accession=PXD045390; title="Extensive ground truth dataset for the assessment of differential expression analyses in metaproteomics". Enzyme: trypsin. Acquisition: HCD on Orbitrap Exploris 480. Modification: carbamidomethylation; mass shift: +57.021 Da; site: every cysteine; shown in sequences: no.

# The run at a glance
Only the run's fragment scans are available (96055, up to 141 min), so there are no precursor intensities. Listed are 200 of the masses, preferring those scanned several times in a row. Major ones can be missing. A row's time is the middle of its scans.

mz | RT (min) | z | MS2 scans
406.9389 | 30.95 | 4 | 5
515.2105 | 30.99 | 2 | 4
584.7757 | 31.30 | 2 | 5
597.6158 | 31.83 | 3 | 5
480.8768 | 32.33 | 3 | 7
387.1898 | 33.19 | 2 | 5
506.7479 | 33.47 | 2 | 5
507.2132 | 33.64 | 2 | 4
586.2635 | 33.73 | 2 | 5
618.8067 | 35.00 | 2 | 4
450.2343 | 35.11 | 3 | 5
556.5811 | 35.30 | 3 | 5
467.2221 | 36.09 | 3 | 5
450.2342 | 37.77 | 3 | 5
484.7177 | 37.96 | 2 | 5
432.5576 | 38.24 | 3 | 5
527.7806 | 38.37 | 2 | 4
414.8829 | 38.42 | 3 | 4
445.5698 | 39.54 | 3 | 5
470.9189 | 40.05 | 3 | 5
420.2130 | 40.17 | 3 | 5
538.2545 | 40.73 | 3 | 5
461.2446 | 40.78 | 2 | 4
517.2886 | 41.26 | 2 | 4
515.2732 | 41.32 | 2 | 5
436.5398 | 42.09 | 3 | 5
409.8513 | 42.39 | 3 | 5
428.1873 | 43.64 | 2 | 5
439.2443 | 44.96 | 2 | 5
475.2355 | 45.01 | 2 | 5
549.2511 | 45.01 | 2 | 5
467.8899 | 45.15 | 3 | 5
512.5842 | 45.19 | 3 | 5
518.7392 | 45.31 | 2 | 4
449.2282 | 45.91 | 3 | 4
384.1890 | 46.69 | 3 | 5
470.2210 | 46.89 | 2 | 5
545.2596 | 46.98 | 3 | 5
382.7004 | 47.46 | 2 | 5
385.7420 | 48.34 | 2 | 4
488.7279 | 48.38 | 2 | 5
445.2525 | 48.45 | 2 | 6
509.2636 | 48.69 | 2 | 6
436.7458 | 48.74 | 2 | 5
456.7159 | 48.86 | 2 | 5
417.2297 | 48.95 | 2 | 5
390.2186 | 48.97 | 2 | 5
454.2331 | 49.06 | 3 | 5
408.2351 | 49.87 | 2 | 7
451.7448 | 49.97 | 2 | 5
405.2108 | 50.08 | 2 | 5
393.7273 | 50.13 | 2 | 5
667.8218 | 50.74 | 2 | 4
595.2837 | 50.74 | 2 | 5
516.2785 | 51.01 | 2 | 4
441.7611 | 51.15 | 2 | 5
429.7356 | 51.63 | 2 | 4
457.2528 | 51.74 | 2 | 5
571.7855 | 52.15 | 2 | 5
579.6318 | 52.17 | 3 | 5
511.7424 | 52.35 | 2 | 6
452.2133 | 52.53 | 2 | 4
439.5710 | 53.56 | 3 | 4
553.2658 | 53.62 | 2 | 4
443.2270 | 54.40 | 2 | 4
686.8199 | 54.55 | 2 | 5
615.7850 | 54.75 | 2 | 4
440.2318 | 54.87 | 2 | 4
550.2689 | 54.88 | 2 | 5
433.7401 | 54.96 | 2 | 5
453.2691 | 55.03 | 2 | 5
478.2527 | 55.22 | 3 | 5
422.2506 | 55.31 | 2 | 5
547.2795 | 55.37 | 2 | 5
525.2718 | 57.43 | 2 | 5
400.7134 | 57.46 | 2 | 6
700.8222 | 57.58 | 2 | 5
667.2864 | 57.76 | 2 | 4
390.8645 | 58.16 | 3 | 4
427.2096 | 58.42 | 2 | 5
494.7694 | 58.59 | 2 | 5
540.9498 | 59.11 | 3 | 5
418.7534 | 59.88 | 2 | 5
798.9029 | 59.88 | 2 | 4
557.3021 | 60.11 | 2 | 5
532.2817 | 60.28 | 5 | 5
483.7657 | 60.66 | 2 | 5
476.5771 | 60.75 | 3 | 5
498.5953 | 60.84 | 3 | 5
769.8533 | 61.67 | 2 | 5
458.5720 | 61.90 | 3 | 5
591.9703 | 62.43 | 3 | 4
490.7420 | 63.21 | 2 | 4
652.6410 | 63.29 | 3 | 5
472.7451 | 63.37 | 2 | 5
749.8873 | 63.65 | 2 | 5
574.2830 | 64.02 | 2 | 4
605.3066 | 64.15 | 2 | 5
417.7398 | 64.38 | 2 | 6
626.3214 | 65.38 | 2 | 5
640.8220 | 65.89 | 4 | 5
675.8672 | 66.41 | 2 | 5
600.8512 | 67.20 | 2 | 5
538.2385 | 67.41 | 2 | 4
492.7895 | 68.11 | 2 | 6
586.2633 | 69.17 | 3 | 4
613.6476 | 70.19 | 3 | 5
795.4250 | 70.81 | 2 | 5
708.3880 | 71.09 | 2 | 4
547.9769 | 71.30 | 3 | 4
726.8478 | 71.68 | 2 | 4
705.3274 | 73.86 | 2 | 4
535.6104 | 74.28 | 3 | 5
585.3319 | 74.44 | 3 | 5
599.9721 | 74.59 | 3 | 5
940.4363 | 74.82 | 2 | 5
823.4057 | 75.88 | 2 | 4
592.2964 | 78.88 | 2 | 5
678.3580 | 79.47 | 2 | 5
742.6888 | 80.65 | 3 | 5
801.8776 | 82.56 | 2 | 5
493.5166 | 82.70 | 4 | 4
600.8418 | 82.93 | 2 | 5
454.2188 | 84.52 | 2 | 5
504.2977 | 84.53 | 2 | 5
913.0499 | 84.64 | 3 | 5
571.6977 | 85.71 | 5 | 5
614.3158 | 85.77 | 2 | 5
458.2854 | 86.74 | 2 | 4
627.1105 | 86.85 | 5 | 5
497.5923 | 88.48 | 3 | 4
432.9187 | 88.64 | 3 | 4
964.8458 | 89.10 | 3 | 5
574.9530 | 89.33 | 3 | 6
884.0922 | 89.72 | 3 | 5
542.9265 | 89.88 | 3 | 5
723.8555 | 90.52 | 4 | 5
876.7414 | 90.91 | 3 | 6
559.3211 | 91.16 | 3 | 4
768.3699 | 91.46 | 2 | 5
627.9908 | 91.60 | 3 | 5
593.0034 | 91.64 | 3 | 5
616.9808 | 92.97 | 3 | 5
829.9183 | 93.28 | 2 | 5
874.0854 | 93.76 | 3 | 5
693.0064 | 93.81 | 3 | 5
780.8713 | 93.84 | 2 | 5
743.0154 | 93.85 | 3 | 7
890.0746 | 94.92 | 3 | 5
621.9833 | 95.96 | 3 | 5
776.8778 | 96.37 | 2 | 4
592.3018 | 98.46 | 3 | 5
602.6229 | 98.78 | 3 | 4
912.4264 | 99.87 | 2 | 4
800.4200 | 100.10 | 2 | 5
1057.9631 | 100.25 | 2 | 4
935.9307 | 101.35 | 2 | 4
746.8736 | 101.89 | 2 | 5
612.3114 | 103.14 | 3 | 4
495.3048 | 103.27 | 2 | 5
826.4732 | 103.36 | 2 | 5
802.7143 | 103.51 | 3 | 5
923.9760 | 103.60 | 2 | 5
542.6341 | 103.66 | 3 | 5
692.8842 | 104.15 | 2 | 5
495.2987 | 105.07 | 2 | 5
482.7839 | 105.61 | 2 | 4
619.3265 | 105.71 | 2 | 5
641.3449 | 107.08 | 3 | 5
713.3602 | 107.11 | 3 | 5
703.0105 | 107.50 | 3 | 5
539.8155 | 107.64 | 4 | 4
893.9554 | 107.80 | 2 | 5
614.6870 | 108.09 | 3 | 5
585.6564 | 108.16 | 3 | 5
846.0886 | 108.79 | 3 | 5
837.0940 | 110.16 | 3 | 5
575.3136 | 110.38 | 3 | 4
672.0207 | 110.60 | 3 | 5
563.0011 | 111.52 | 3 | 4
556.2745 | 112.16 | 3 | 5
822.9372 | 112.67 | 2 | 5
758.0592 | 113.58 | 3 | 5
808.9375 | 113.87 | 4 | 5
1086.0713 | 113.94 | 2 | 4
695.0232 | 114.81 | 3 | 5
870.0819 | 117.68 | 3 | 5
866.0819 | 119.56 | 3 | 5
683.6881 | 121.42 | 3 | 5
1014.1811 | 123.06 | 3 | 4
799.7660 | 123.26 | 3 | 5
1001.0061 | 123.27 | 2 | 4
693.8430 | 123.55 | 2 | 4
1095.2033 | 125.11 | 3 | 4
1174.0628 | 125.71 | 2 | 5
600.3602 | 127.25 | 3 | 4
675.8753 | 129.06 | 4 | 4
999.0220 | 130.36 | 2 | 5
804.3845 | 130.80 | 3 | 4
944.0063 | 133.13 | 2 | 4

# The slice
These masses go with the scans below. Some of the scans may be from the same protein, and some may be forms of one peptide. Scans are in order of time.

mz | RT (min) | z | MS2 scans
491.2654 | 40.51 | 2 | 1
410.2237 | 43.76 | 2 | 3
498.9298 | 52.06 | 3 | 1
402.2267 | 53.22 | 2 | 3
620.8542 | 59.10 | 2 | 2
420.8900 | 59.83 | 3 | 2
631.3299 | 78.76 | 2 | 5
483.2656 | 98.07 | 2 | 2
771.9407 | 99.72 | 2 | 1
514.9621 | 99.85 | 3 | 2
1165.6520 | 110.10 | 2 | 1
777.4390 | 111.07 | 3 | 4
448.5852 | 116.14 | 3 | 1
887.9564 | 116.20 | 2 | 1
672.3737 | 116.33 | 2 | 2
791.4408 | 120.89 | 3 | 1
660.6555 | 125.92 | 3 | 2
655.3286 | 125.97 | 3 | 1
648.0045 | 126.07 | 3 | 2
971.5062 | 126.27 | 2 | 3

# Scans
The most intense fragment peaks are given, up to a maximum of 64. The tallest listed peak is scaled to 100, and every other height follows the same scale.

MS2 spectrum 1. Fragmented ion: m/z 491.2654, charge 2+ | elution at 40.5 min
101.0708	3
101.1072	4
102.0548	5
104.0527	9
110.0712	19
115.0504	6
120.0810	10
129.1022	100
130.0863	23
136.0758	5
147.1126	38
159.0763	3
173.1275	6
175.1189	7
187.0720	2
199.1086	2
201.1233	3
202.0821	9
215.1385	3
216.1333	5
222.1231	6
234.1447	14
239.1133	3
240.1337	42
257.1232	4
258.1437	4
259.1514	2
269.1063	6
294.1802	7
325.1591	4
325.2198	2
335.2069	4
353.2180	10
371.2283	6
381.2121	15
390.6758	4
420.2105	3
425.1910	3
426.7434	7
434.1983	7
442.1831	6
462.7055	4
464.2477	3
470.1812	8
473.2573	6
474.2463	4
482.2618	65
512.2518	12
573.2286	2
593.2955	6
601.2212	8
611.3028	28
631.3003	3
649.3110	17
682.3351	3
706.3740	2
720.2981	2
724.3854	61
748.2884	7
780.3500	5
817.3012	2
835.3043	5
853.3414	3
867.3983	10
Top candidate: EKLETSFK, very high
From: Cobalamin synthesis protein (RL4148, Q1MBP6, Rhizobium johnstonii)
Interpreted peaks:
147.11 → y1
294.18 → y2
381.21 → y3
482.26 → y4
611.30 → y5
724.39 → y6
426.74 → y7^2+
258.14 → b2
371.23 → b3
129.10 → y1-H2O
130.09 → y1-NH3
464.25 → y4-H2O
593.30 → y5-H2O
706.37 → y6-H2O
240.13 → b2-H2O
353.22 → b3-H2O
102.05 → a1
101.11 → immonium K
120.08 → immonium F
Likely co-fragmented peptide: GGSMHMFSK (2+), giving b2 115.05, b3 202.08, y2 234.14, b5 470.18, y4 512.25, b6 601.22, y5 649.31, b7 748.29, y6 780.35

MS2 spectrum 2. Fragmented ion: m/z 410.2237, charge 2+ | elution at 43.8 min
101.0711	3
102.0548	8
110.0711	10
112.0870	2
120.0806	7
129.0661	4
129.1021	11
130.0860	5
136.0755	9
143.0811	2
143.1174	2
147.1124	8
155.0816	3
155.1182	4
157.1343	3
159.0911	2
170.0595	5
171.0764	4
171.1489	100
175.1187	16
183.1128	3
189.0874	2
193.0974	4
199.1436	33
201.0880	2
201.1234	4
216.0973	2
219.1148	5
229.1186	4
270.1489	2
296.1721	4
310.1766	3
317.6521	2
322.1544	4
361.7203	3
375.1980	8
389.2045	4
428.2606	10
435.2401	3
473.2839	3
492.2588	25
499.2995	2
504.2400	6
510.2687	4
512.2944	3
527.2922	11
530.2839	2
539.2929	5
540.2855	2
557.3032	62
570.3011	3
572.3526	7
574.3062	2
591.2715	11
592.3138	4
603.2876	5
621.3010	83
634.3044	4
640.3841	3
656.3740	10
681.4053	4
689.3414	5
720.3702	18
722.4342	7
Top candidate: VVEGLM(ox)R, very high
From: Cobalamin synthesis protein (RL4148, Q1MBP6, Rhizobium johnstonii)
Interpreted peaks:
175.12 → y1
322.15 → y2
435.24 → y3
492.26 → y4
621.30 → y5
720.37 → y6
199.14 → b2
428.26 → y4-CH4SO
557.30 → y5-CH4SO
603.29 → y5-H2O
656.37 → y6-CH4SO
310.18 → b3-H2O
171.15 → a2
201.12 → internal VE-CO
229.12 → internal VE
102.05 → immonium E
112.09 → immonium R-NH3

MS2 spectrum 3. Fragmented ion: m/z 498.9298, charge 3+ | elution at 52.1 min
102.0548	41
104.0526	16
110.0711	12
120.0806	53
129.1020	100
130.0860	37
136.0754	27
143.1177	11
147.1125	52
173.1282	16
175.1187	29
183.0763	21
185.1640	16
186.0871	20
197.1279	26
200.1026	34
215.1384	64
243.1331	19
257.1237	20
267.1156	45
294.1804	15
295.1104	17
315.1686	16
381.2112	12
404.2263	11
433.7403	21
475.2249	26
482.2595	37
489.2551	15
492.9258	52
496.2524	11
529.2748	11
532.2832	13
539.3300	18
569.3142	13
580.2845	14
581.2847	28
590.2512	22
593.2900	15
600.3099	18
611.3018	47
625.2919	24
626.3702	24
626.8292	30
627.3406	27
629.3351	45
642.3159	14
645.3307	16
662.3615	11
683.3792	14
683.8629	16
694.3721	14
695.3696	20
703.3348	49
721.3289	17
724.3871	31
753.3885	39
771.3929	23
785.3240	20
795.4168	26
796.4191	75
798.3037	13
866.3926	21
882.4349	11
Against scan 1, this peptide measures about 513.25 Da heavier. The peaks in common include that scan's y1, y2, y3, y4, y5 and y6. Moved by the same mass: that scan's b2 to 771.39 (b6 here).
Top candidate: ELDREKLETSFK, very high
From: Cobalamin synthesis protein (RL4148, Q1MBP6, Rhizobium johnstonii)
Interpreted peaks:
147.11 → y1
294.18 → y2
381.21 → y3
482.26 → y4
611.30 → y5
724.39 → y6
569.31 → y9^2+
626.83 → y10^2+
243.13 → b2
771.39 → b6
129.10 → y1-H2O
130.09 → y1-NH3
593.29 → y5-H2O
496.25 → b4-H2O
625.29 → b5-H2O
753.39 → b6-H2O
433.74 → b7-H2O^2+
102.05 → a1
215.14 → a2
492.93 → precursor-H2O^3+
529.27 → internal DREK
120.08 → immonium F

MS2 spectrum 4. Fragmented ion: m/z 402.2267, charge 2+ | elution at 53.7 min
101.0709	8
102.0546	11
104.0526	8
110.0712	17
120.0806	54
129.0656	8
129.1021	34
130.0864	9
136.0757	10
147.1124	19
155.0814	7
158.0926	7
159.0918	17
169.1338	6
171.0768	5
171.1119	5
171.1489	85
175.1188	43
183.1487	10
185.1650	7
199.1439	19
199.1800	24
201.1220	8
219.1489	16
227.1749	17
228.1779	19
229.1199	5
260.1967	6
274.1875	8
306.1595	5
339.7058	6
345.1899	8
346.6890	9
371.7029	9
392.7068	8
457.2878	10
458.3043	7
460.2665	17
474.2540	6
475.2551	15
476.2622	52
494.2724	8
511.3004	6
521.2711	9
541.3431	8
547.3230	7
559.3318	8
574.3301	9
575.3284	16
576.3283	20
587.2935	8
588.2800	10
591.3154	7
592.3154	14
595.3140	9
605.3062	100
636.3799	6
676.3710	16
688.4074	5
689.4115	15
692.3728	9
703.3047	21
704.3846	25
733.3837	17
Against scan 2, this peptide measures about 15.99 Da lighter. Recurring here: that scan's b2 and y1. Shifted by that mass: that scan's y2 to 306.16, y4 to 476.26, y5 to 605.31.
Top candidate: VVEGLMR, high
From: Cobalamin synthesis protein (RL4148, Q1MBP6, Rhizobium johnstonii)
Interpreted peaks:
175.12 → y1
306.16 → y2
476.26 → y4
605.31 → y5
199.14 → b2
158.09 → y1-NH3
587.29 → y5-H2O
588.28 → y5-NH3
171.15 → a2
102.05 → immonium E
104.05 → immonium M

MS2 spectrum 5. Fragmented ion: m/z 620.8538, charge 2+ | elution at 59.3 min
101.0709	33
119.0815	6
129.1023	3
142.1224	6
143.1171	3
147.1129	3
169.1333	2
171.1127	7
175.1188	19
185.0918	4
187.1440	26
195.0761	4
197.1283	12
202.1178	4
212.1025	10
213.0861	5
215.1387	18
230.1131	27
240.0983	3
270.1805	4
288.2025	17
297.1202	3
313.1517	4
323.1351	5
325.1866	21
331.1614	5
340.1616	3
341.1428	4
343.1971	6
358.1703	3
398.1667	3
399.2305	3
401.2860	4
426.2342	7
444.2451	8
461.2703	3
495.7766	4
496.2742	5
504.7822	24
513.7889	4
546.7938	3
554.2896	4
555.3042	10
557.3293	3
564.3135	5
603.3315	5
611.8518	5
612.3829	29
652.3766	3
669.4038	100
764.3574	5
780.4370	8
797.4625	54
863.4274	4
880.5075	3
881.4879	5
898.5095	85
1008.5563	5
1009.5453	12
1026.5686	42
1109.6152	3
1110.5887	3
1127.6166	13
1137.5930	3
Top candidate: ITQTQGPNILR, very high
From: Cobalamin synthesis protein (RL4148, Q1MBP6, Rhizobium johnstonii)
Interpreted peaks:
175.12 → y1
288.20 → y2
401.29 → y3
612.38 → y5
669.40 → y6
797.46 → y7
399.23 → y7^2+
898.51 → y8
1026.57 → y9
513.79 → y9^2+
1127.62 → y10
564.31 → y10^2+
215.14 → b2
343.20 → b3
444.25 → b4
652.38 → y6-NH3
780.44 → y7-NH3
880.51 → y8-H2O
881.49 → y8-NH3
1008.56 → y9-H2O
1009.55 → y9-NH3
504.78 → y9-H2O^2+
1109.62 → y10-H2O
1110.59 → y10-NH3
555.30 → y10-H2O^2+
197.13 → b2-H2O
325.19 → b3-H2O
426.23 → b4-H2O
554.29 → b5-H2O
187.14 → a2
611.85 → precursor-H2O^2+
202.12 → internal TQ-CO
212.10 → internal PN
230.11 → internal TQ
313.15 → internal TQT-H2O
331.16 → internal TQT
340.16 → internal QTQ-H2O
358.17 → internal QTQ
101.07 → immonium Q

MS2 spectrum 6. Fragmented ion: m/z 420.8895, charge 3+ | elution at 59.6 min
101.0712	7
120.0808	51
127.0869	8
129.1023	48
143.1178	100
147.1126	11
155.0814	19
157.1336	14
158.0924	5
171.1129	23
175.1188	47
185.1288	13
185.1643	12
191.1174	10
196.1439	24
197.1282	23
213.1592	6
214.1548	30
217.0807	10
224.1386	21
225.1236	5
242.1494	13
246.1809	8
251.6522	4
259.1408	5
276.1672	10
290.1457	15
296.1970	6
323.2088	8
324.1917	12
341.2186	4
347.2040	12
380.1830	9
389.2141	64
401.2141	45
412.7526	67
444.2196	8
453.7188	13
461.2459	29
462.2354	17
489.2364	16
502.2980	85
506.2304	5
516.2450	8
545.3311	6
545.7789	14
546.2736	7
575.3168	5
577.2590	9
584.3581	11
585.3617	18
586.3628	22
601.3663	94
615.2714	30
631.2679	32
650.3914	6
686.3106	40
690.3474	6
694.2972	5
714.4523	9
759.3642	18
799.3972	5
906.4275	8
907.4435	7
Top candidate: GIIAFKDDPER, very high
From: Cobalamin synthesis protein (RL4148, Q1MBP6, Rhizobium johnstonii)
Interpreted peaks:
175.12 → y1
401.21 → y3
516.25 → y4
631.27 → y5
759.36 → y6
380.18 → y6^2+
906.43 → y7
453.72 → y7^2+
489.24 → y8^2+
545.78 → y9^2+
171.11 → b2
502.30 → b5
158.09 → y1-NH3
143.12 → a2
462.24 → internal AFKD
120.08 → immonium F
Likely co-fragmented peptide: DRIDDALNATR (3+), giving y2 276.17, y3 347.20, y4 461.25, b5 615.27, b6 686.31, b7 799.40

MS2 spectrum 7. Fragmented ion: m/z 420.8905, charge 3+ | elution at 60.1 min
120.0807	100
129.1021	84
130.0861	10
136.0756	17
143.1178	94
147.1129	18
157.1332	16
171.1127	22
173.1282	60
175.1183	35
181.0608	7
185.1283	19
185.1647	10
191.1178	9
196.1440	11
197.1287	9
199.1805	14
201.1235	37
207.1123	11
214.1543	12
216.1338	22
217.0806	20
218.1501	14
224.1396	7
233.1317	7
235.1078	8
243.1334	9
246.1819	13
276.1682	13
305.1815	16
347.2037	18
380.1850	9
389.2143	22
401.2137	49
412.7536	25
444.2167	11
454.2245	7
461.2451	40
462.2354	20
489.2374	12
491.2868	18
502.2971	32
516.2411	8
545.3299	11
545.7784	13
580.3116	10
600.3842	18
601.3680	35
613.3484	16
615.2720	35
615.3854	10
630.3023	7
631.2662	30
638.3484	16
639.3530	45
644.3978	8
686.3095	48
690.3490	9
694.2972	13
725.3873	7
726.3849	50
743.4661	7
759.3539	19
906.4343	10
The same precursor as scan 6 and at about the same time. The peaks in common include that scan's y3, y4, y5, y6, y6^2+, y7, y8^2+ and y9^2+.
Top candidate: GIIAFKDDPER, very high
From: Cobalamin synthesis protein (RL4148, Q1MBP6, Rhizobium johnstonii)
Interpreted peaks:
175.12 → y1
401.21 → y3
516.24 → y4
631.27 → y5
759.35 → y6
380.19 → y6^2+
906.43 → y7
489.24 → y8^2+
545.78 → y9^2+
171.11 → b2
502.30 → b5
143.12 → a2
462.24 → internal AFKD
120.08 → immonium F

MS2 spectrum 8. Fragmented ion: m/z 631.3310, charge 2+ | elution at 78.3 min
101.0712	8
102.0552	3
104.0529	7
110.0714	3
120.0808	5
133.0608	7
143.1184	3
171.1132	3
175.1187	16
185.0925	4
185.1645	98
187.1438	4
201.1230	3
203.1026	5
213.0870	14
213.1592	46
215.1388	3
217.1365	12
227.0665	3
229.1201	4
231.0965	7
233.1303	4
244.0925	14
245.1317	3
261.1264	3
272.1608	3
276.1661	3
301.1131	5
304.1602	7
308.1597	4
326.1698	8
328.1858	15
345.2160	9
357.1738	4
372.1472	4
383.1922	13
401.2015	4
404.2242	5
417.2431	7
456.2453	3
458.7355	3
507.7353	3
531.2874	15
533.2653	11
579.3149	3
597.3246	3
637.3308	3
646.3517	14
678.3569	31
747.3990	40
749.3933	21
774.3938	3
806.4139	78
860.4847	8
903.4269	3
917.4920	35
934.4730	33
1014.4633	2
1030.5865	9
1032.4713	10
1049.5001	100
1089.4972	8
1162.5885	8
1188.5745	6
Top candidate: VLDQGAFNLER, very high
From: Cobalamin synthesis protein (RL4148, Q1MBP6, Rhizobium johnstonii)
Interpreted peaks:
175.12 → y1
304.16 → y2
417.24 → y3
531.29 → y4
678.36 → y5
749.39 → y6
806.41 → y7
934.47 → y8
1049.50 → y9
1162.59 → y10
213.16 → b2
328.19 → b3
456.25 → b4
458.74 → y8-H2O^2+
1032.47 → y9-NH3
185.16 → a2
201.12 → internal LD-CO
229.12 → internal LD
244.09 → internal DQ
301.11 → internal DQG
357.17 → internal LDQ
101.07 → immonium Q
102.06 → immonium E
120.08 → immonium F
Likely co-fragmented peptide: ETLGLTLEQTR (2+), giving b2 231.10, y2 276.17, b4 401.20, y3 404.22, y4 533.27, y5 646.35, y6 747.40, y7 860.48, y9 1030.59

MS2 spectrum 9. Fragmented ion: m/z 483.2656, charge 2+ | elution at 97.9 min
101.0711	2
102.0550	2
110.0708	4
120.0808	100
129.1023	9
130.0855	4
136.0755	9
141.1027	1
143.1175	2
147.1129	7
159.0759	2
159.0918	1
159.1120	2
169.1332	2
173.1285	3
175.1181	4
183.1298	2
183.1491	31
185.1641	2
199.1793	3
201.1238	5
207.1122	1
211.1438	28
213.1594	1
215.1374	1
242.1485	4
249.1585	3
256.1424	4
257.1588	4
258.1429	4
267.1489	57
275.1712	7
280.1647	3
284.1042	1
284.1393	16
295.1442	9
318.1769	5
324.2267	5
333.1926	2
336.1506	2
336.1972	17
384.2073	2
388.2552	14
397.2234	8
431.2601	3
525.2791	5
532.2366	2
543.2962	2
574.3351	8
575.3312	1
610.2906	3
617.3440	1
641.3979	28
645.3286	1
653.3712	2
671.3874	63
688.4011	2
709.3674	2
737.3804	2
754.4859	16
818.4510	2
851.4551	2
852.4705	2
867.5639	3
Top candidate: FFPWIQK, very high
From: Cobalamin synthesis protein (RL4148, Q1MBP6, Rhizobium johnstonii)
Interpreted peaks:
147.11 → y1
275.17 → y2
388.26 → y3
574.34 → y4
671.39 → y5
336.20 → y5^2+
818.45 → y6
295.14 → b2
129.10 → y1-H2O
130.09 → y1-NH3
257.16 → y2-H2O
258.14 → y2-NH3
267.15 → a2
242.15 → internal IQ
256.14 → internal PW-CO
284.14 → internal PW
397.22 → internal PWI
525.28 → internal PWIQ
101.07 → immonium Q
120.08 → immonium F
159.09 → immonium W

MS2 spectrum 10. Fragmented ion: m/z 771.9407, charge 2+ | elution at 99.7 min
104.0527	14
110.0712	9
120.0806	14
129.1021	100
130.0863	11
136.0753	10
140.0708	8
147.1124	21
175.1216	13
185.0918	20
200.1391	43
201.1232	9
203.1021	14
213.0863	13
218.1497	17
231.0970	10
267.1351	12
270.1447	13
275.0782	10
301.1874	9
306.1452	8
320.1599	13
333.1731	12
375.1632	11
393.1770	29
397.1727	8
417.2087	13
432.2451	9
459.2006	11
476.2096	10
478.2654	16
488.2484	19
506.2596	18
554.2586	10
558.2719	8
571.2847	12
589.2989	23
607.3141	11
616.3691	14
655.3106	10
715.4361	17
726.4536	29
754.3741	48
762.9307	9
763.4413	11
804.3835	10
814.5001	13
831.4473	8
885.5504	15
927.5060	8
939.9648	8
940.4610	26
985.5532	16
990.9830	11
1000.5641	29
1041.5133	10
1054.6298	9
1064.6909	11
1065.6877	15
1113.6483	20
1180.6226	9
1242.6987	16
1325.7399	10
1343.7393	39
Top candidate: AKTELDAVVALVDAK, very high
From: Cobalamin synthesis protein (RL4148, Q1MBP6, Rhizobium johnstonii)
Interpreted peaks:
147.11 → y1
218.15 → y2
333.17 → y3
432.25 → y4
616.37 → y6
715.44 → y7
814.50 → y8
885.55 → y9
1000.56 → y10
1113.65 → y11
1242.70 → y12
1343.74 → y13
200.14 → b2
301.19 → b3
927.51 → b9
1325.74 → b13
129.10 → y1-H2O
130.09 → y1-NH3
201.12 → y2-NH3
762.93 → precursor-H2O^2+

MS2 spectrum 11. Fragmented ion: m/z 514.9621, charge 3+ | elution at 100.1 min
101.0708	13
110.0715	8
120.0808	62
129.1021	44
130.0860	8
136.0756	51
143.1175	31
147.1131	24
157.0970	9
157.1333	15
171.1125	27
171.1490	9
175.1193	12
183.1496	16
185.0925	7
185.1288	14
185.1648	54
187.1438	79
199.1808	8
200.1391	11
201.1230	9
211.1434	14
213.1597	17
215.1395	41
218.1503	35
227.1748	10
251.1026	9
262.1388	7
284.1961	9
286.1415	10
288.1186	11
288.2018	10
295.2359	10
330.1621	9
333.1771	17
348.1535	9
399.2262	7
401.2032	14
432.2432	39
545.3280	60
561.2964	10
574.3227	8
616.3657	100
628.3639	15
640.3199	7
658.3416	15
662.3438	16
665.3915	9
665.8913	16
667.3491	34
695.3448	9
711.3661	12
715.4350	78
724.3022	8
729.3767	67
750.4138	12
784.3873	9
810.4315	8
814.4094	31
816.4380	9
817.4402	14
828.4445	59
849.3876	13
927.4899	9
Same neutral mass as scan 10, at another charge and at about the same time. Recurring here: that scan's b2, y1, y2, y3, y4, y6 and y7.
Top candidate: AKTELDAVVALVDAK, very high
From: Cobalamin synthesis protein (RL4148, Q1MBP6, Rhizobium johnstonii)
Interpreted peaks:
147.11 → y1
218.15 → y2
333.18 → y3
432.24 → y4
545.33 → y5
616.37 → y6
715.44 → y7
200.14 → b2
658.34 → b6
729.38 → b7
828.44 → b8
129.10 → y1-H2O
130.09 → y1-NH3
201.12 → y2-NH3
711.37 → b7-H2O
810.43 → b8-H2O
284.20 → internal VAL
286.14 → internal DAV
399.23 → internal LDAV

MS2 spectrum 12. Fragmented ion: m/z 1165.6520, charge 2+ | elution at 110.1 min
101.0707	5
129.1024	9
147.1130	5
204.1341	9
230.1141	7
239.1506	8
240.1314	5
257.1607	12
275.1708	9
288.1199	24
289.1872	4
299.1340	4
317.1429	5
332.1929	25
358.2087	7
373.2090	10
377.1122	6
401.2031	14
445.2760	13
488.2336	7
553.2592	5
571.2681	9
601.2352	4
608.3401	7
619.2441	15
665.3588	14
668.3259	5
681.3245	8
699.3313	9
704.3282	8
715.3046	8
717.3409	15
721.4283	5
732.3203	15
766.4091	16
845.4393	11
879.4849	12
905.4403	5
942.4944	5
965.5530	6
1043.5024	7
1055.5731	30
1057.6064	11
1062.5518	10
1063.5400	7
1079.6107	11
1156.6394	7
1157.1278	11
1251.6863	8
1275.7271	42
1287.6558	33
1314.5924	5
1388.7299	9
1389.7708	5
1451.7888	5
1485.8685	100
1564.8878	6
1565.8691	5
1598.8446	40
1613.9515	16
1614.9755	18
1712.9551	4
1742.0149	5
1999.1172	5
Top candidate: TDAISTQKPIPVTVLTGYLGAGK, very high
From: Cobalamin synthesis protein (RL4148, Q1MBP6, Rhizobium johnstonii)
Interpreted peaks:
147.11 → y1
204.13 → y2
275.17 → y3
332.19 → y4
445.28 → y5
608.34 → y6
665.36 → y7
766.41 → y8
879.48 → y9
1079.61 → y11
1275.73 → y13
1485.87 → y15
1613.95 → y16
1742.01 → y17
965.55 → y19^2+
1057.61 → y21^2+
288.12 → b3
401.20 → b4
488.23 → b5
717.34 → b7
845.44 → b8
942.49 → b9
1055.57 → b10
1251.69 → b12
1564.89 → b15
1999.12 → b19
129.10 → y1-H2O
257.16 → y3-H2O
571.27 → b6-H2O
699.33 → b7-H2O
373.21 → a4
1156.64 → precursor-H2O^2+
1157.13 → precursor-NH3^2+
230.11 → internal TQ
299.13 → internal STQ-H2O
317.14 → internal STQ
358.21 → internal TQK
101.07 → immonium Q

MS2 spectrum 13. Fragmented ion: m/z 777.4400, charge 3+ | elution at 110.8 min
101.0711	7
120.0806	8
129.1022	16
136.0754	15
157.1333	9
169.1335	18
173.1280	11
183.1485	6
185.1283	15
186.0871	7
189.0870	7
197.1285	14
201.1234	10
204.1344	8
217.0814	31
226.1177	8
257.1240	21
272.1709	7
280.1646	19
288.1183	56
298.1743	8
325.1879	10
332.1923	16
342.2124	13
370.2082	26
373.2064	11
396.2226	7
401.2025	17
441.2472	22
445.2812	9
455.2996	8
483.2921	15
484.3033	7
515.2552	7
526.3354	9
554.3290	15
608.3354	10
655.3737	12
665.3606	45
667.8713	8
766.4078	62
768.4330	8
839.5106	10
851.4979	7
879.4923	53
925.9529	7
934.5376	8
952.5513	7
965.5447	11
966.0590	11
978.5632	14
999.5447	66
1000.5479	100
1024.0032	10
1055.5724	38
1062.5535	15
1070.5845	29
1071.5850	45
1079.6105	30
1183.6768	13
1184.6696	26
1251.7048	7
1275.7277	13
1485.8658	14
Same neutral mass as scan 12, at another charge. The peaks in common include scan 12's y6, y7, y8, y9, y11, y13, y15 and y19^2+.
Top candidate: TDAISTQKPIPVTVLTGYLGAGK, very high
From: Cobalamin synthesis protein (RL4148, Q1MBP6, Rhizobium johnstonii)
Interpreted peaks:
204.13 → y2
332.19 → y4
445.28 → y5
608.34 → y6
665.36 → y7
766.41 → y8
879.49 → y9
978.56 → y10
1079.61 → y11
1275.73 → y13
1485.87 → y15
965.54 → y19^2+
217.08 → b2
288.12 → b3
401.20 → b4
1055.57 → b10
129.10 → y1-H2O
667.87 → b13-H2O^2+
189.09 → a2
373.21 → a4
280.16 → internal PVT-H2O
298.17 → internal PVT
101.07 → immonium Q
136.08 → immonium Y
Likely co-fragmented peptide: GGAALLAPEAVDVLTR (2+), giving b3 186.09, b4 257.12, b5 370.21, b6 483.29, b7 554.33, y9 999.54, y10 1070.58

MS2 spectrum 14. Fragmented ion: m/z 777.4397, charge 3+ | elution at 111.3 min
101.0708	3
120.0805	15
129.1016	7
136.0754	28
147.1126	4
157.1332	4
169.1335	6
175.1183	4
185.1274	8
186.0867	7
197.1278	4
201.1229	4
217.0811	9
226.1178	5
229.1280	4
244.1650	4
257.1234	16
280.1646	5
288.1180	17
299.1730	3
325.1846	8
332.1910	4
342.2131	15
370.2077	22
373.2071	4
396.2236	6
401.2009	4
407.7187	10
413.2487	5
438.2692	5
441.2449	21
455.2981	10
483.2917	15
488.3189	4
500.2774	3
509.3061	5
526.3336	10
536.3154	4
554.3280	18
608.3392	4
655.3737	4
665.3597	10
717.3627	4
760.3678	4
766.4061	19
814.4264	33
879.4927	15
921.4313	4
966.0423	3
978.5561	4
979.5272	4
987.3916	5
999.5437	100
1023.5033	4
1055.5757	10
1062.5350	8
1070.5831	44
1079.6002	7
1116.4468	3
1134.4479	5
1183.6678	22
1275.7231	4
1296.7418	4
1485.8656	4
The same precursor as scan 13 and at about the same time. The peaks in common include that scan's y6, y7, y8, y9, y10, y11, y13 and y15.
Top candidate: TDAISTQKPIPVTVLTGYLGAGK, very high
From: Cobalamin synthesis protein (RL4148, Q1MBP6, Rhizobium johnstonii)
Interpreted peaks:
147.11 → y1
332.19 → y4
608.34 → y6
665.36 → y7
766.41 → y8
879.49 → y9
978.56 → y10
1079.60 → y11
1275.72 → y13
1485.87 → y15
217.08 → b2
288.12 → b3
401.20 → b4
1055.58 → b10
129.10 → y1-H2O
373.21 → a4
299.17 → internal LGAG
101.07 → immonium Q
136.08 → immonium Y
Likely co-fragmented peptide: GGAALLAPEAVDVLTR (2+), giving y1 175.12, b3 186.09, b4 257.12, b5 370.21, b6 483.29, y4 488.32, b7 554.33, y9 999.54, y10 1070.58, y11 1183.67, y12 1296.74

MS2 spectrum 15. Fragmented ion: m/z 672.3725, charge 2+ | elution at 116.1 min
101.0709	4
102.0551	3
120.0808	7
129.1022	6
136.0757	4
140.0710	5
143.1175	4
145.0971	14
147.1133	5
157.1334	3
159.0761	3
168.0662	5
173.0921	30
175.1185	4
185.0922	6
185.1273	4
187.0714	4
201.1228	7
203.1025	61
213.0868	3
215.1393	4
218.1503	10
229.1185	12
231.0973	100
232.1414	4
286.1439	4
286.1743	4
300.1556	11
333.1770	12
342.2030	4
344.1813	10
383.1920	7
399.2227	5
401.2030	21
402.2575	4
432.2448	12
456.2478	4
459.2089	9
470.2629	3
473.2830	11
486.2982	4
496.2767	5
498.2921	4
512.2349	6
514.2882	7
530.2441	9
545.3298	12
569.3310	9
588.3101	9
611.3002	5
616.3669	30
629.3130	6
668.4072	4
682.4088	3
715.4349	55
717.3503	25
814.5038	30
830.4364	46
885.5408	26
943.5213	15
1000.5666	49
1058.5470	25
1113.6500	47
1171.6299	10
Compared with scan 11, the neutral mass is about 199.13 Da lighter. Shared peaks include scan 11's y1, y2, y3, y4, y5, y6 and y7. Moved by the same mass: scan 11's b6 to 459.21 (b4 here), b7 to 530.24 (b5 here), b8 to 629.31 (b6 here).
Top candidate: TELDAVVALVDAK, very high
From: Cobalamin synthesis protein (RL4148, Q1MBP6, Rhizobium johnstonii)
Interpreted peaks:
147.11 → y1
218.15 → y2
333.18 → y3
432.24 → y4
545.33 → y5
616.37 → y6
715.43 → y7
814.50 → y8
885.54 → y9
1000.57 → y10
1113.65 → y11
231.10 → b2
344.18 → b3
459.21 → b4
530.24 → b5
629.31 → b6
129.10 → y1-H2O
201.12 → y2-NH3
213.09 → b2-H2O
512.23 → b5-H2O
611.30 → b6-H2O
203.10 → a2
157.13 → internal AL-CO
159.08 → internal DA-CO
185.13 → internal AL
187.07 → internal DA
229.12 → internal LD
300.16 → internal LDA
399.22 → internal LDAV
102.06 → immonium E
Likely co-fragmented peptide: TALDILEDAGLGR (2+), giving b2 173.09, y1 175.12, y2 232.14, b3 286.17, b4 401.20, y5 473.28, b5 514.29, y6 588.31, y7 717.35, y8 830.44, y9 943.52, y10 1058.55, y11 1171.63

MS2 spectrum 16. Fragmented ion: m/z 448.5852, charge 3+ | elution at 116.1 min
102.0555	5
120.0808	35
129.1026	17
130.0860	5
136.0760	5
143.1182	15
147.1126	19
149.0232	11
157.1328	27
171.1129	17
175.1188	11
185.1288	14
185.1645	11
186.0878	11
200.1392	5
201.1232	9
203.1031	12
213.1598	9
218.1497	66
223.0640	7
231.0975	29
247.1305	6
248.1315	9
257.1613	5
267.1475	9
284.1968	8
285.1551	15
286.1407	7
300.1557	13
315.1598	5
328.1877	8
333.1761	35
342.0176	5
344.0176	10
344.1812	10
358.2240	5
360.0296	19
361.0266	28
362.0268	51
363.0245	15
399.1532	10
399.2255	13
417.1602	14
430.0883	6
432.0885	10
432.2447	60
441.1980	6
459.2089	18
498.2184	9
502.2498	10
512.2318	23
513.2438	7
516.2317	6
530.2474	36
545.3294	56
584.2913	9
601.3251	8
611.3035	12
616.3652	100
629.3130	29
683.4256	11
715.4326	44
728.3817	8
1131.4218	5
The same neutral mass as scan 15, at another charge and at about the same time. Recurring here: scan 15's b6, y1, y2, y3, y4, y5, y6 and y7.
Top candidate: TELDAVVALVDAK, very high
From: Cobalamin synthesis protein (RL4148, Q1MBP6, Rhizobium johnstonii)
Interpreted peaks:
147.11 → y1
218.15 → y2
333.18 → y3
432.24 → y4
545.33 → y5
616.37 → y6
715.43 → y7
358.22 → y7^2+
231.10 → b2
344.18 → b3
459.21 → b4
530.25 → b5
629.31 → b6
728.38 → b7
129.10 → y1-H2O
130.09 → y1-NH3
200.14 → y2-H2O
201.12 → y2-NH3
441.20 → b4-H2O
512.23 → b5-H2O
611.30 → b6-H2O
203.10 → a2
502.25 → a5
143.12 → internal AV-CO
157.13 → internal AL-CO
171.11 → internal AV
185.13 → internal AL
185.16 → internal LV-CO
213.16 → internal LV
284.20 → internal VAL
286.14 → internal DAV
300.16 → internal LDA
328.19 → internal LVD
399.23 → internal LDAV
102.06 → immonium E

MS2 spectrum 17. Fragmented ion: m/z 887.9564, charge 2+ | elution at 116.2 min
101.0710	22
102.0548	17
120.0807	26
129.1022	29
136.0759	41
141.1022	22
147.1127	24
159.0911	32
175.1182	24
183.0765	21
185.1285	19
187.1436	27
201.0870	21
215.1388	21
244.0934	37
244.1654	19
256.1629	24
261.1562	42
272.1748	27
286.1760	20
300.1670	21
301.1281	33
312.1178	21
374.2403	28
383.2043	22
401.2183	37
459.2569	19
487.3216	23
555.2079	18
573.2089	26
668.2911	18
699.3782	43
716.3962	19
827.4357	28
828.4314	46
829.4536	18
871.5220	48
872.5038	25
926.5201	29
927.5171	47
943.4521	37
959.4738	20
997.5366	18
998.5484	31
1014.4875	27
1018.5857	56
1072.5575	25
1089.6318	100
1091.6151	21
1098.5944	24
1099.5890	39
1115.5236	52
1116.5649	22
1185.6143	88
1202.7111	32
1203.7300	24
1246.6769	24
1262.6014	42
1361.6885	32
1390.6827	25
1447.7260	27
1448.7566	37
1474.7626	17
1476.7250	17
Top candidate: EAEDQIAFADVVIINK, high
From: Cobalamin synthesis protein (RL4148, Q1MBP6, Rhizobium johnstonii)
Interpreted peaks:
147.11 → y1
261.16 → y2
374.24 → y3
487.32 → y4
871.52 → y8
1018.59 → y9
1089.63 → y10
1202.71 → y11
201.09 → b2
573.21 → b5
129.10 → y1-H2O
183.08 → b2-H2O
312.12 → b3-H2O
555.21 → b5-H2O
668.29 → b6-H2O
102.05 → a1
101.07 → immonium Q
120.08 → immonium F

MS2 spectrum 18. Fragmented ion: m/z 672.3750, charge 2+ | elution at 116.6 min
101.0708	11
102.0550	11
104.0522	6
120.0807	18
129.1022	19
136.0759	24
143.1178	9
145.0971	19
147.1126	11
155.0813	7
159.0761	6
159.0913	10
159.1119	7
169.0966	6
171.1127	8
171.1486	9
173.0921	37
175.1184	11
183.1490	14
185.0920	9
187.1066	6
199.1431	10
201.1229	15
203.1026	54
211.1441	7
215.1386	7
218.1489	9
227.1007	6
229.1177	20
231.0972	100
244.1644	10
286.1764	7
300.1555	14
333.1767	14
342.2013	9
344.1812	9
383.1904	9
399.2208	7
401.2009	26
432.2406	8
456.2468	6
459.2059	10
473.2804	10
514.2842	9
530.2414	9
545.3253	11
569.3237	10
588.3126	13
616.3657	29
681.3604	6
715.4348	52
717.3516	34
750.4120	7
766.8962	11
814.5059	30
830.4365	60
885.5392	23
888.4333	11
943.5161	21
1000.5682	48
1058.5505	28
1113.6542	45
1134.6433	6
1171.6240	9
Same neutral mass as scan 16, at another charge and at about the same time. The peaks in common include scan 16's b5, y1, y2, y3, y4, y5, y6 and y7.
Top candidate: TELDAVVALVDAK, very high
From: Cobalamin synthesis protein (RL4148, Q1MBP6, Rhizobium johnstonii)
Interpreted peaks:
147.11 → y1
218.15 → y2
333.18 → y3
432.24 → y4
545.33 → y5
616.37 → y6
715.43 → y7
814.51 → y8
885.54 → y9
1000.57 → y10
1113.65 → y11
231.10 → b2
344.18 → b3
459.21 → b4
530.24 → b5
129.10 → y1-H2O
201.12 → y2-NH3
203.10 → a2
143.12 → internal AV-CO
171.11 → internal AV
171.15 → internal VV-CO
199.14 → internal VV
229.12 → internal LD
300.16 → internal LDA
399.22 → internal LDAV
102.06 → immonium E
Likely co-fragmented peptide: TALDILEDAGLGR (2+), giving b2 173.09, y1 175.12, b3 286.18, b4 401.20, y5 473.28, b5 514.28, y6 588.31, y7 717.35, y8 830.44, y9 943.52, y10 1058.55, y11 1171.62

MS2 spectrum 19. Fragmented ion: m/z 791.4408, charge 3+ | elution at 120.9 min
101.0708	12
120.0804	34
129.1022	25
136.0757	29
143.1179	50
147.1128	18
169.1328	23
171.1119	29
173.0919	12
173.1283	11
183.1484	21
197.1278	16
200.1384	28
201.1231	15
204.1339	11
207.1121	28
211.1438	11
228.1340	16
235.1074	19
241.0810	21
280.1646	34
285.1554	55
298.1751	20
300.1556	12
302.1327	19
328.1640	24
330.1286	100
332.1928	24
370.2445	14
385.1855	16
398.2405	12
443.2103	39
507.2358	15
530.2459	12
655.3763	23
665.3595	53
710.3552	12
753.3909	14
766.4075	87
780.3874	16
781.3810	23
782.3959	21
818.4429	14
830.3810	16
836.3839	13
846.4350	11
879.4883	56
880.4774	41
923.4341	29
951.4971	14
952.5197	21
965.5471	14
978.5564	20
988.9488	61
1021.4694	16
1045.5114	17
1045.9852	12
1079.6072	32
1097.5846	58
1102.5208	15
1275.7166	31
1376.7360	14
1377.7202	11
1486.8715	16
Against scan 13, this peptide measures about 42.00 Da heavier. Shared peaks include scan 13's y4, y7, y8, y9, y10, y11, y13 and y19^2+. Shifted by that mass: that scan's b3 to 330.13, b4 to 443.21, b10 to 1097.58.
Top candidate: (ac)-TDAISTQKPIPVTVLTGYLGAGK, very high
From: Cobalamin synthesis protein (RL4148, Q1MBP6, Rhizobium johnstonii)
Interpreted peaks:
147.11 → y1
204.13 → y2
332.19 → y4
665.36 → y7
766.41 → y8
879.49 → y9
978.56 → y10
1079.61 → y11
1275.72 → y13
965.55 → y19^2+
330.13 → b3
443.21 → b4
530.25 → b5
1097.58 → b10
129.10 → y1-H2O
241.08 → b2-H2O
1376.74 → b13-H2O
1377.72 → b13-NH3
302.13 → a3
143.12 → internal LG-CO
169.13 → internal PV-CO
171.11 → internal LG
173.13 → internal IS-CO
183.15 → internal PI-CO
197.13 → internal PV
201.12 → internal IS
211.14 → internal PI
280.16 → internal PVT-H2O
298.18 → internal PVT
300.16 → internal DAI
101.07 → immonium Q
136.08 → immonium Y

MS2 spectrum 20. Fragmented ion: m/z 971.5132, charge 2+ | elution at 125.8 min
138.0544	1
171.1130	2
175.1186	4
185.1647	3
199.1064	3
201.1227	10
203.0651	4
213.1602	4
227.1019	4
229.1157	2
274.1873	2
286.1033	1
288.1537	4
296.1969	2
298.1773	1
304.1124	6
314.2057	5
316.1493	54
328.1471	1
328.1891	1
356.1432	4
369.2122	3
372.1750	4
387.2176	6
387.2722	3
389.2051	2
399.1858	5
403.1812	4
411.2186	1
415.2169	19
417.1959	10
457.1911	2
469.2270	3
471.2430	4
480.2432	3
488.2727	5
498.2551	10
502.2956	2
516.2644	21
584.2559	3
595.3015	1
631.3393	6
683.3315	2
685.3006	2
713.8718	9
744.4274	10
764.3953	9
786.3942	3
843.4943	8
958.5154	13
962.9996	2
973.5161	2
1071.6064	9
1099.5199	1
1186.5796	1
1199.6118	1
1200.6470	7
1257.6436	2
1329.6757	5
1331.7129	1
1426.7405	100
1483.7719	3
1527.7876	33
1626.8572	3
Top candidate: SDLVTPEELDVIEDIVR, high
From: Cobalamin synthesis protein (RL4148, Q1MBP6, Rhizobium johnstonii)
Interpreted peaks:
175.12 → y1
274.19 → y2
387.27 → y3
502.30 → y4
631.34 → y5
744.43 → y6
843.49 → y7
958.52 → y8
1071.61 → y9
1200.65 → y10
1329.68 → y11
1426.74 → y12
713.87 → y12^2+
1527.79 → y13
764.40 → y13^2+
1626.86 → y14
203.07 → b2
316.15 → b3
415.22 → b4
516.26 → b5
1099.52 → b10
471.24 → y8-NH3^2+
498.26 → b5-H2O
595.30 → b6-H2O
288.15 → a3
488.27 → a5
963.00 → precursor-NH3^2+
171.11 → internal TP-CO
185.16 → internal LV-CO
199.11 → internal TP
201.12 → internal VT
213.16 → internal LV
227.10 → internal PE
229.12 → internal DL
296.20 → internal LVT-H2O
298.18 → internal VTP
314.21 → internal LVT
328.15 → internal TPE
356.14 → internal PEE
372.18 → internal EEL
457.19 → internal TPEE
469.23 → internal PEEL
584.26 → internal PEELD

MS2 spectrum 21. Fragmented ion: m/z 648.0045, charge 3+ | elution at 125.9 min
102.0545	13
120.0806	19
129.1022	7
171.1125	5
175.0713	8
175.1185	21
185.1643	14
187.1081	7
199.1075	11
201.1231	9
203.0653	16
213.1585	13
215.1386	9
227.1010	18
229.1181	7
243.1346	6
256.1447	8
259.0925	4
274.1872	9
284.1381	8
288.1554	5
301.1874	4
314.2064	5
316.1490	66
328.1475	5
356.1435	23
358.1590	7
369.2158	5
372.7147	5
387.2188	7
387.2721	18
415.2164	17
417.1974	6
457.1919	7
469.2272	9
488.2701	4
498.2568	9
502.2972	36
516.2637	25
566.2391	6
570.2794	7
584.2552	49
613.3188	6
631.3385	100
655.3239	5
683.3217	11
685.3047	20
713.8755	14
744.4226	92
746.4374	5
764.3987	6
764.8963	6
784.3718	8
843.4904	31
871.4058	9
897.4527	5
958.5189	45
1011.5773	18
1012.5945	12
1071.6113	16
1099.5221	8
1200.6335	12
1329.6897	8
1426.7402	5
The same neutral mass as scan 20, in a different charge state and at about the same time. Shared peaks include that scan's y7, y8, y9, y10, y11, y12, y12^2+ and y13^2+.
Top candidate: SDLVTPEELDVIEDIVR, very high
From: Cobalamin synthesis protein (RL4148, Q1MBP6, Rhizobium johnstonii)
Interpreted peaks:
175.12 → y1
274.19 → y2
387.27 → y3
502.30 → y4
631.34 → y5
744.42 → y6
372.71 → y6^2+
843.49 → y7
958.52 → y8
1071.61 → y9
1200.63 → y10
1329.69 → y11
1426.74 → y12
713.88 → y12^2+
764.40 → y13^2+
203.07 → b2
316.15 → b3
415.22 → b4
516.26 → b5
613.32 → b6
871.41 → b8
1099.52 → b10
498.26 → b5-H2O
175.07 → a2
288.16 → a3
488.27 → a5
171.11 → internal TP-CO
185.16 → internal LV-CO
199.11 → internal TP
201.12 → internal VT
213.16 → internal LV
215.14 → internal EL-CO
227.10 → internal PE
229.12 → internal DL
243.13 → internal EL
259.09 → internal EE
314.21 → internal LVT
328.15 → internal TPE
356.14 → internal PEE
358.16 → internal ELD
457.19 → internal TPEE
469.23 → internal PEEL
584.26 → internal PEELD
683.32 → internal PEELDV
102.05 → immonium E
764.90 → y13^2+ iso1

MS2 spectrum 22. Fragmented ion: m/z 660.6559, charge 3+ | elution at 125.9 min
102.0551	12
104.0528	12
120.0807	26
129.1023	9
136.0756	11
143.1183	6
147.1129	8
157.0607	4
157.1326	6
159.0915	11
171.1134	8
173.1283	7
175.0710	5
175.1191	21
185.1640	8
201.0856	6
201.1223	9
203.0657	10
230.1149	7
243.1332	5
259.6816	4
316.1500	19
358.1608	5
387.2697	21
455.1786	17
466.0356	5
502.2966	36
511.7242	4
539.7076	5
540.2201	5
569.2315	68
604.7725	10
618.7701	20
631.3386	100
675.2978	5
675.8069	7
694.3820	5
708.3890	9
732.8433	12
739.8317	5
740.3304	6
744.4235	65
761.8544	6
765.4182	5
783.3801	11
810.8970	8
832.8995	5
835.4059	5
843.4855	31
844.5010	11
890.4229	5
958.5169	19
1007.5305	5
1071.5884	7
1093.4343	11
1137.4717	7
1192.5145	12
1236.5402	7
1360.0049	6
Against scan 20, the neutral mass is about 37.93 Da heavier. Shared peaks include scan 20's y1, y3, y4, y5, y6, y7, y8 and y9. Moved by the same mass, divided by the ion's charge: that scan's b10 to 1137.47, y12^2+ to 732.84, y13^2+ to 783.38.
Top candidate: SDLVTPEELDVIEDIVR and a calcium ion in place of two protons (+37.947 Da), position not fixed by the fragments, high
From: Cobalamin synthesis protein (RL4148, Q1MBP6, Rhizobium johnstonii)
Interpreted peaks:
175.12 → y1
387.27 → y3
502.30 → y4
631.34 → y5
744.42 → y6
843.49 → y7
958.52 → y8
1071.59 → y9
732.84 → y12^2+
783.38 → y13^2+
832.90 → y14^2+
203.07 → b2
316.15 → b3
1137.47 → b10
1236.54 → b11
675.81 → y11-NH3^2+
175.07 → a2
173.13 → internal VT-CO
201.12 → internal VT
243.13 → internal EL
358.16 → internal ELD
102.06 → immonium E

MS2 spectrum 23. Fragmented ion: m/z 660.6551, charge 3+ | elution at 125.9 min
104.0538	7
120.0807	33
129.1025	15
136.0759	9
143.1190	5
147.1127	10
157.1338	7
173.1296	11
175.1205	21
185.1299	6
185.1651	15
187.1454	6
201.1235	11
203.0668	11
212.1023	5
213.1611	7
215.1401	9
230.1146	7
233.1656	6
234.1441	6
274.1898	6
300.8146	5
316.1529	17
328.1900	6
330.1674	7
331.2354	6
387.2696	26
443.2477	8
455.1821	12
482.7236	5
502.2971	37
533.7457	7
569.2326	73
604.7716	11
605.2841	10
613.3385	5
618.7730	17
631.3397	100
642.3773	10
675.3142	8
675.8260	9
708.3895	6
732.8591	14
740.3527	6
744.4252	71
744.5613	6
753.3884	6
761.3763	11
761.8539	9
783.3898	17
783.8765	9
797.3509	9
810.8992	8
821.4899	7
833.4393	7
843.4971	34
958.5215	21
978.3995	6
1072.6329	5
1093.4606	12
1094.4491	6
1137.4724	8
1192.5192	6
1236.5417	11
Against scan 20, the neutral mass is about 37.93 Da heavier. Recurring here: that scan's y1, y2, y3, y4, y5, y6, y7 and y8. Moved by the same mass: that scan's b10 to 1137.47.
Top candidate: SDLVTPEELDVIEDIVR + a potassium ion in place of a proton (+37.956 Da) (site open), high
From: Cobalamin synthesis protein (RL4148, Q1MBP6, Rhizobium johnstonii)
Interpreted peaks:
175.12 → y1
274.19 → y2
387.27 → y3
502.30 → y4
631.34 → y5
744.43 → y6
843.50 → y7
958.52 → y8
732.86 → y12^2+
783.39 → y13^2+
203.07 → b2
316.15 → b3
1137.47 → b10
1236.54 → b11
613.34 → y5-H2O
675.31 → y11-H2O^2+
675.83 → y11-NH3^2+
173.13 → internal VT-CO
185.17 → internal LV-CO
201.12 → internal VT
213.16 → internal LV
328.19 → internal DLV

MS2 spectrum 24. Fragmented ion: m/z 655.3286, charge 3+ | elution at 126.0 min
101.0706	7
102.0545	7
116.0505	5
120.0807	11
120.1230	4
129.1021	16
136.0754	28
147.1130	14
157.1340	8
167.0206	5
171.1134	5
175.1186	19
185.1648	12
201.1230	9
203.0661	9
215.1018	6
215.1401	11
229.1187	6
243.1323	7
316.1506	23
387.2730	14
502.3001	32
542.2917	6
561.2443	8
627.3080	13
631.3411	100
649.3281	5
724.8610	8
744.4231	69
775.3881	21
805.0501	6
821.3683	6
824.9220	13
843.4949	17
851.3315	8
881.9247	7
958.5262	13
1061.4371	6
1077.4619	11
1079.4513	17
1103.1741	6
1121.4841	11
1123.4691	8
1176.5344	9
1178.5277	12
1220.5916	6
Compared with scan 20, this peptide measures about 21.95 Da heavier. Recurring here: that scan's b3, y1, y3, y4, y5, y6, y7 and y8. Moved by the same mass, divided by the ion's charge: scan 20's b10 to 1121.48, y12^2+ to 724.86, y13^2+ to 775.39.
Top candidate: SDLVTPEELDVIEDIVR plus a sodium ion in place of a proton (+21.982 Da), site not determined, high
From: Cobalamin synthesis protein (RL4148, Q1MBP6, Rhizobium johnstonii)
Interpreted peaks:
175.12 → y1
387.27 → y3
502.30 → y4
631.34 → y5
744.42 → y6
843.49 → y7
958.53 → y8
724.86 → y12^2+
775.39 → y13^2+
824.92 → y14^2+
203.07 → b2
316.15 → b3
1121.48 → b10
649.33 → precursor-H2O^3+
201.12 → internal VT
215.10 → internal DV
215.14 → internal EL-CO
229.12 → internal DL
243.13 → internal EL
102.05 → immonium E

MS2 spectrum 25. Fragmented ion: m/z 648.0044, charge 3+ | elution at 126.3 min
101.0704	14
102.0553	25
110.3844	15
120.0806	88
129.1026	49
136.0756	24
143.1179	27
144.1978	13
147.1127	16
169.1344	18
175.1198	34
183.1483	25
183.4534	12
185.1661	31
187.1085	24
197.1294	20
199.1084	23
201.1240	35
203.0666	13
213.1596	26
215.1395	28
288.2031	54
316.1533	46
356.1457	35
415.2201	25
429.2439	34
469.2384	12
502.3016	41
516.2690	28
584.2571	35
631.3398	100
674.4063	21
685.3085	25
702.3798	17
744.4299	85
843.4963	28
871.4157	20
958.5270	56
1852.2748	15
Same precursor as scan 21 and at about the same time. Recurring here: scan 21's b5, b8, y1, y4, y5, y6, y7 and y8.
Top candidate: SDLVTPEELDVIEDIVR, very high
From: Cobalamin synthesis protein (RL4148, Q1MBP6, Rhizobium johnstonii)
Interpreted peaks:
175.12 → y1
502.30 → y4
631.34 → y5
744.43 → y6
843.50 → y7
958.53 → y8
203.07 → b2
316.15 → b3
415.22 → b4
516.27 → b5
871.42 → b8
356.15 → internal PEE
584.26 → internal PEELD
102.06 → immonium E

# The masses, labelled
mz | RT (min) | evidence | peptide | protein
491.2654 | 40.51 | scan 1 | EKLETSFK | Cobalamin synthesis protein (Q1MBP6)
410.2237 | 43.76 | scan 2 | VVEGLM(ox)R | Cobalamin synthesis protein (Q1MBP6)
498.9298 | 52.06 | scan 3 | ELDREKLETSFK | Cobalamin synthesis protein (Q1MBP6)
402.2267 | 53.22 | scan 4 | VVEGLMR | Cobalamin synthesis protein (Q1MBP6)
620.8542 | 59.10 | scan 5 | ITQTQGPNILR | Cobalamin synthesis protein (Q1MBP6)
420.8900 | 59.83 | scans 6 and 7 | GIIAFKDDPER | Cobalamin synthesis protein (Q1MBP6)
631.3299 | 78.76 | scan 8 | VLDQGAFNLER | Cobalamin synthesis protein (Q1MBP6)
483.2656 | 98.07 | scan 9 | FFPWIQK | Cobalamin synthesis protein (Q1MBP6)
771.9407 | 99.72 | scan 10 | AKTELDAVVALVDAK | Cobalamin synthesis protein (Q1MBP6)
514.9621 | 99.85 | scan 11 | AKTELDAVVALVDAK | Cobalamin synthesis protein (Q1MBP6)
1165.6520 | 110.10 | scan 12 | TDAISTQKPIPVTVLTGYLGAGK | Cobalamin synthesis protein (Q1MBP6)
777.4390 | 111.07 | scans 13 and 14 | TDAISTQKPIPVTVLTGYLGAGK | Cobalamin synthesis protein (Q1MBP6)
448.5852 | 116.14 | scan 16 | TELDAVVALVDAK | Cobalamin synthesis protein (Q1MBP6)
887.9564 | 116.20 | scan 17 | EAEDQIAFADVVIINK | Cobalamin synthesis protein (Q1MBP6)
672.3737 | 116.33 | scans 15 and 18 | TELDAVVALVDAK | Cobalamin synthesis protein (Q1MBP6)
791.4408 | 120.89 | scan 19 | (ac)-TDAISTQKPIPVTVLTGYLGAGK | Cobalamin synthesis protein (Q1MBP6)
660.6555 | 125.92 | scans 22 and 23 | SDLVTPEELDVIEDIVR + a potassium ion in place of a proton (+37.956 Da) (site open) | Cobalamin synthesis protein (Q1MBP6)
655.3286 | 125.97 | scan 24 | SDLVTPEELDVIEDIVR plus a sodium ion in place of a proton (+21.982 Da), site not determined | Cobalamin synthesis protein (Q1MBP6)
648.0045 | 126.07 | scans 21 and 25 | SDLVTPEELDVIEDIVR | Cobalamin synthesis protein (Q1MBP6)
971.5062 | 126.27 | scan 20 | SDLVTPEELDVIEDIVR | Cobalamin synthesis protein (Q1MBP6)

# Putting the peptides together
- Scans 1, 2, 3, 4, 5, 6, 7, 8, 9, 10, 11, 12, 13, 14, 15, 16, 17, 18, 19, 20, 21, 22, 23, 24 and 25: 12 peptides of Cobalamin synthesis protein (RL4148, Q1MBP6, Rhizobium johnstonii). These scans cover residues 2-24, 83-89, 122-136, 147-179, 200-210, 291-308, 311-321 and 355-366 of its 372 residues.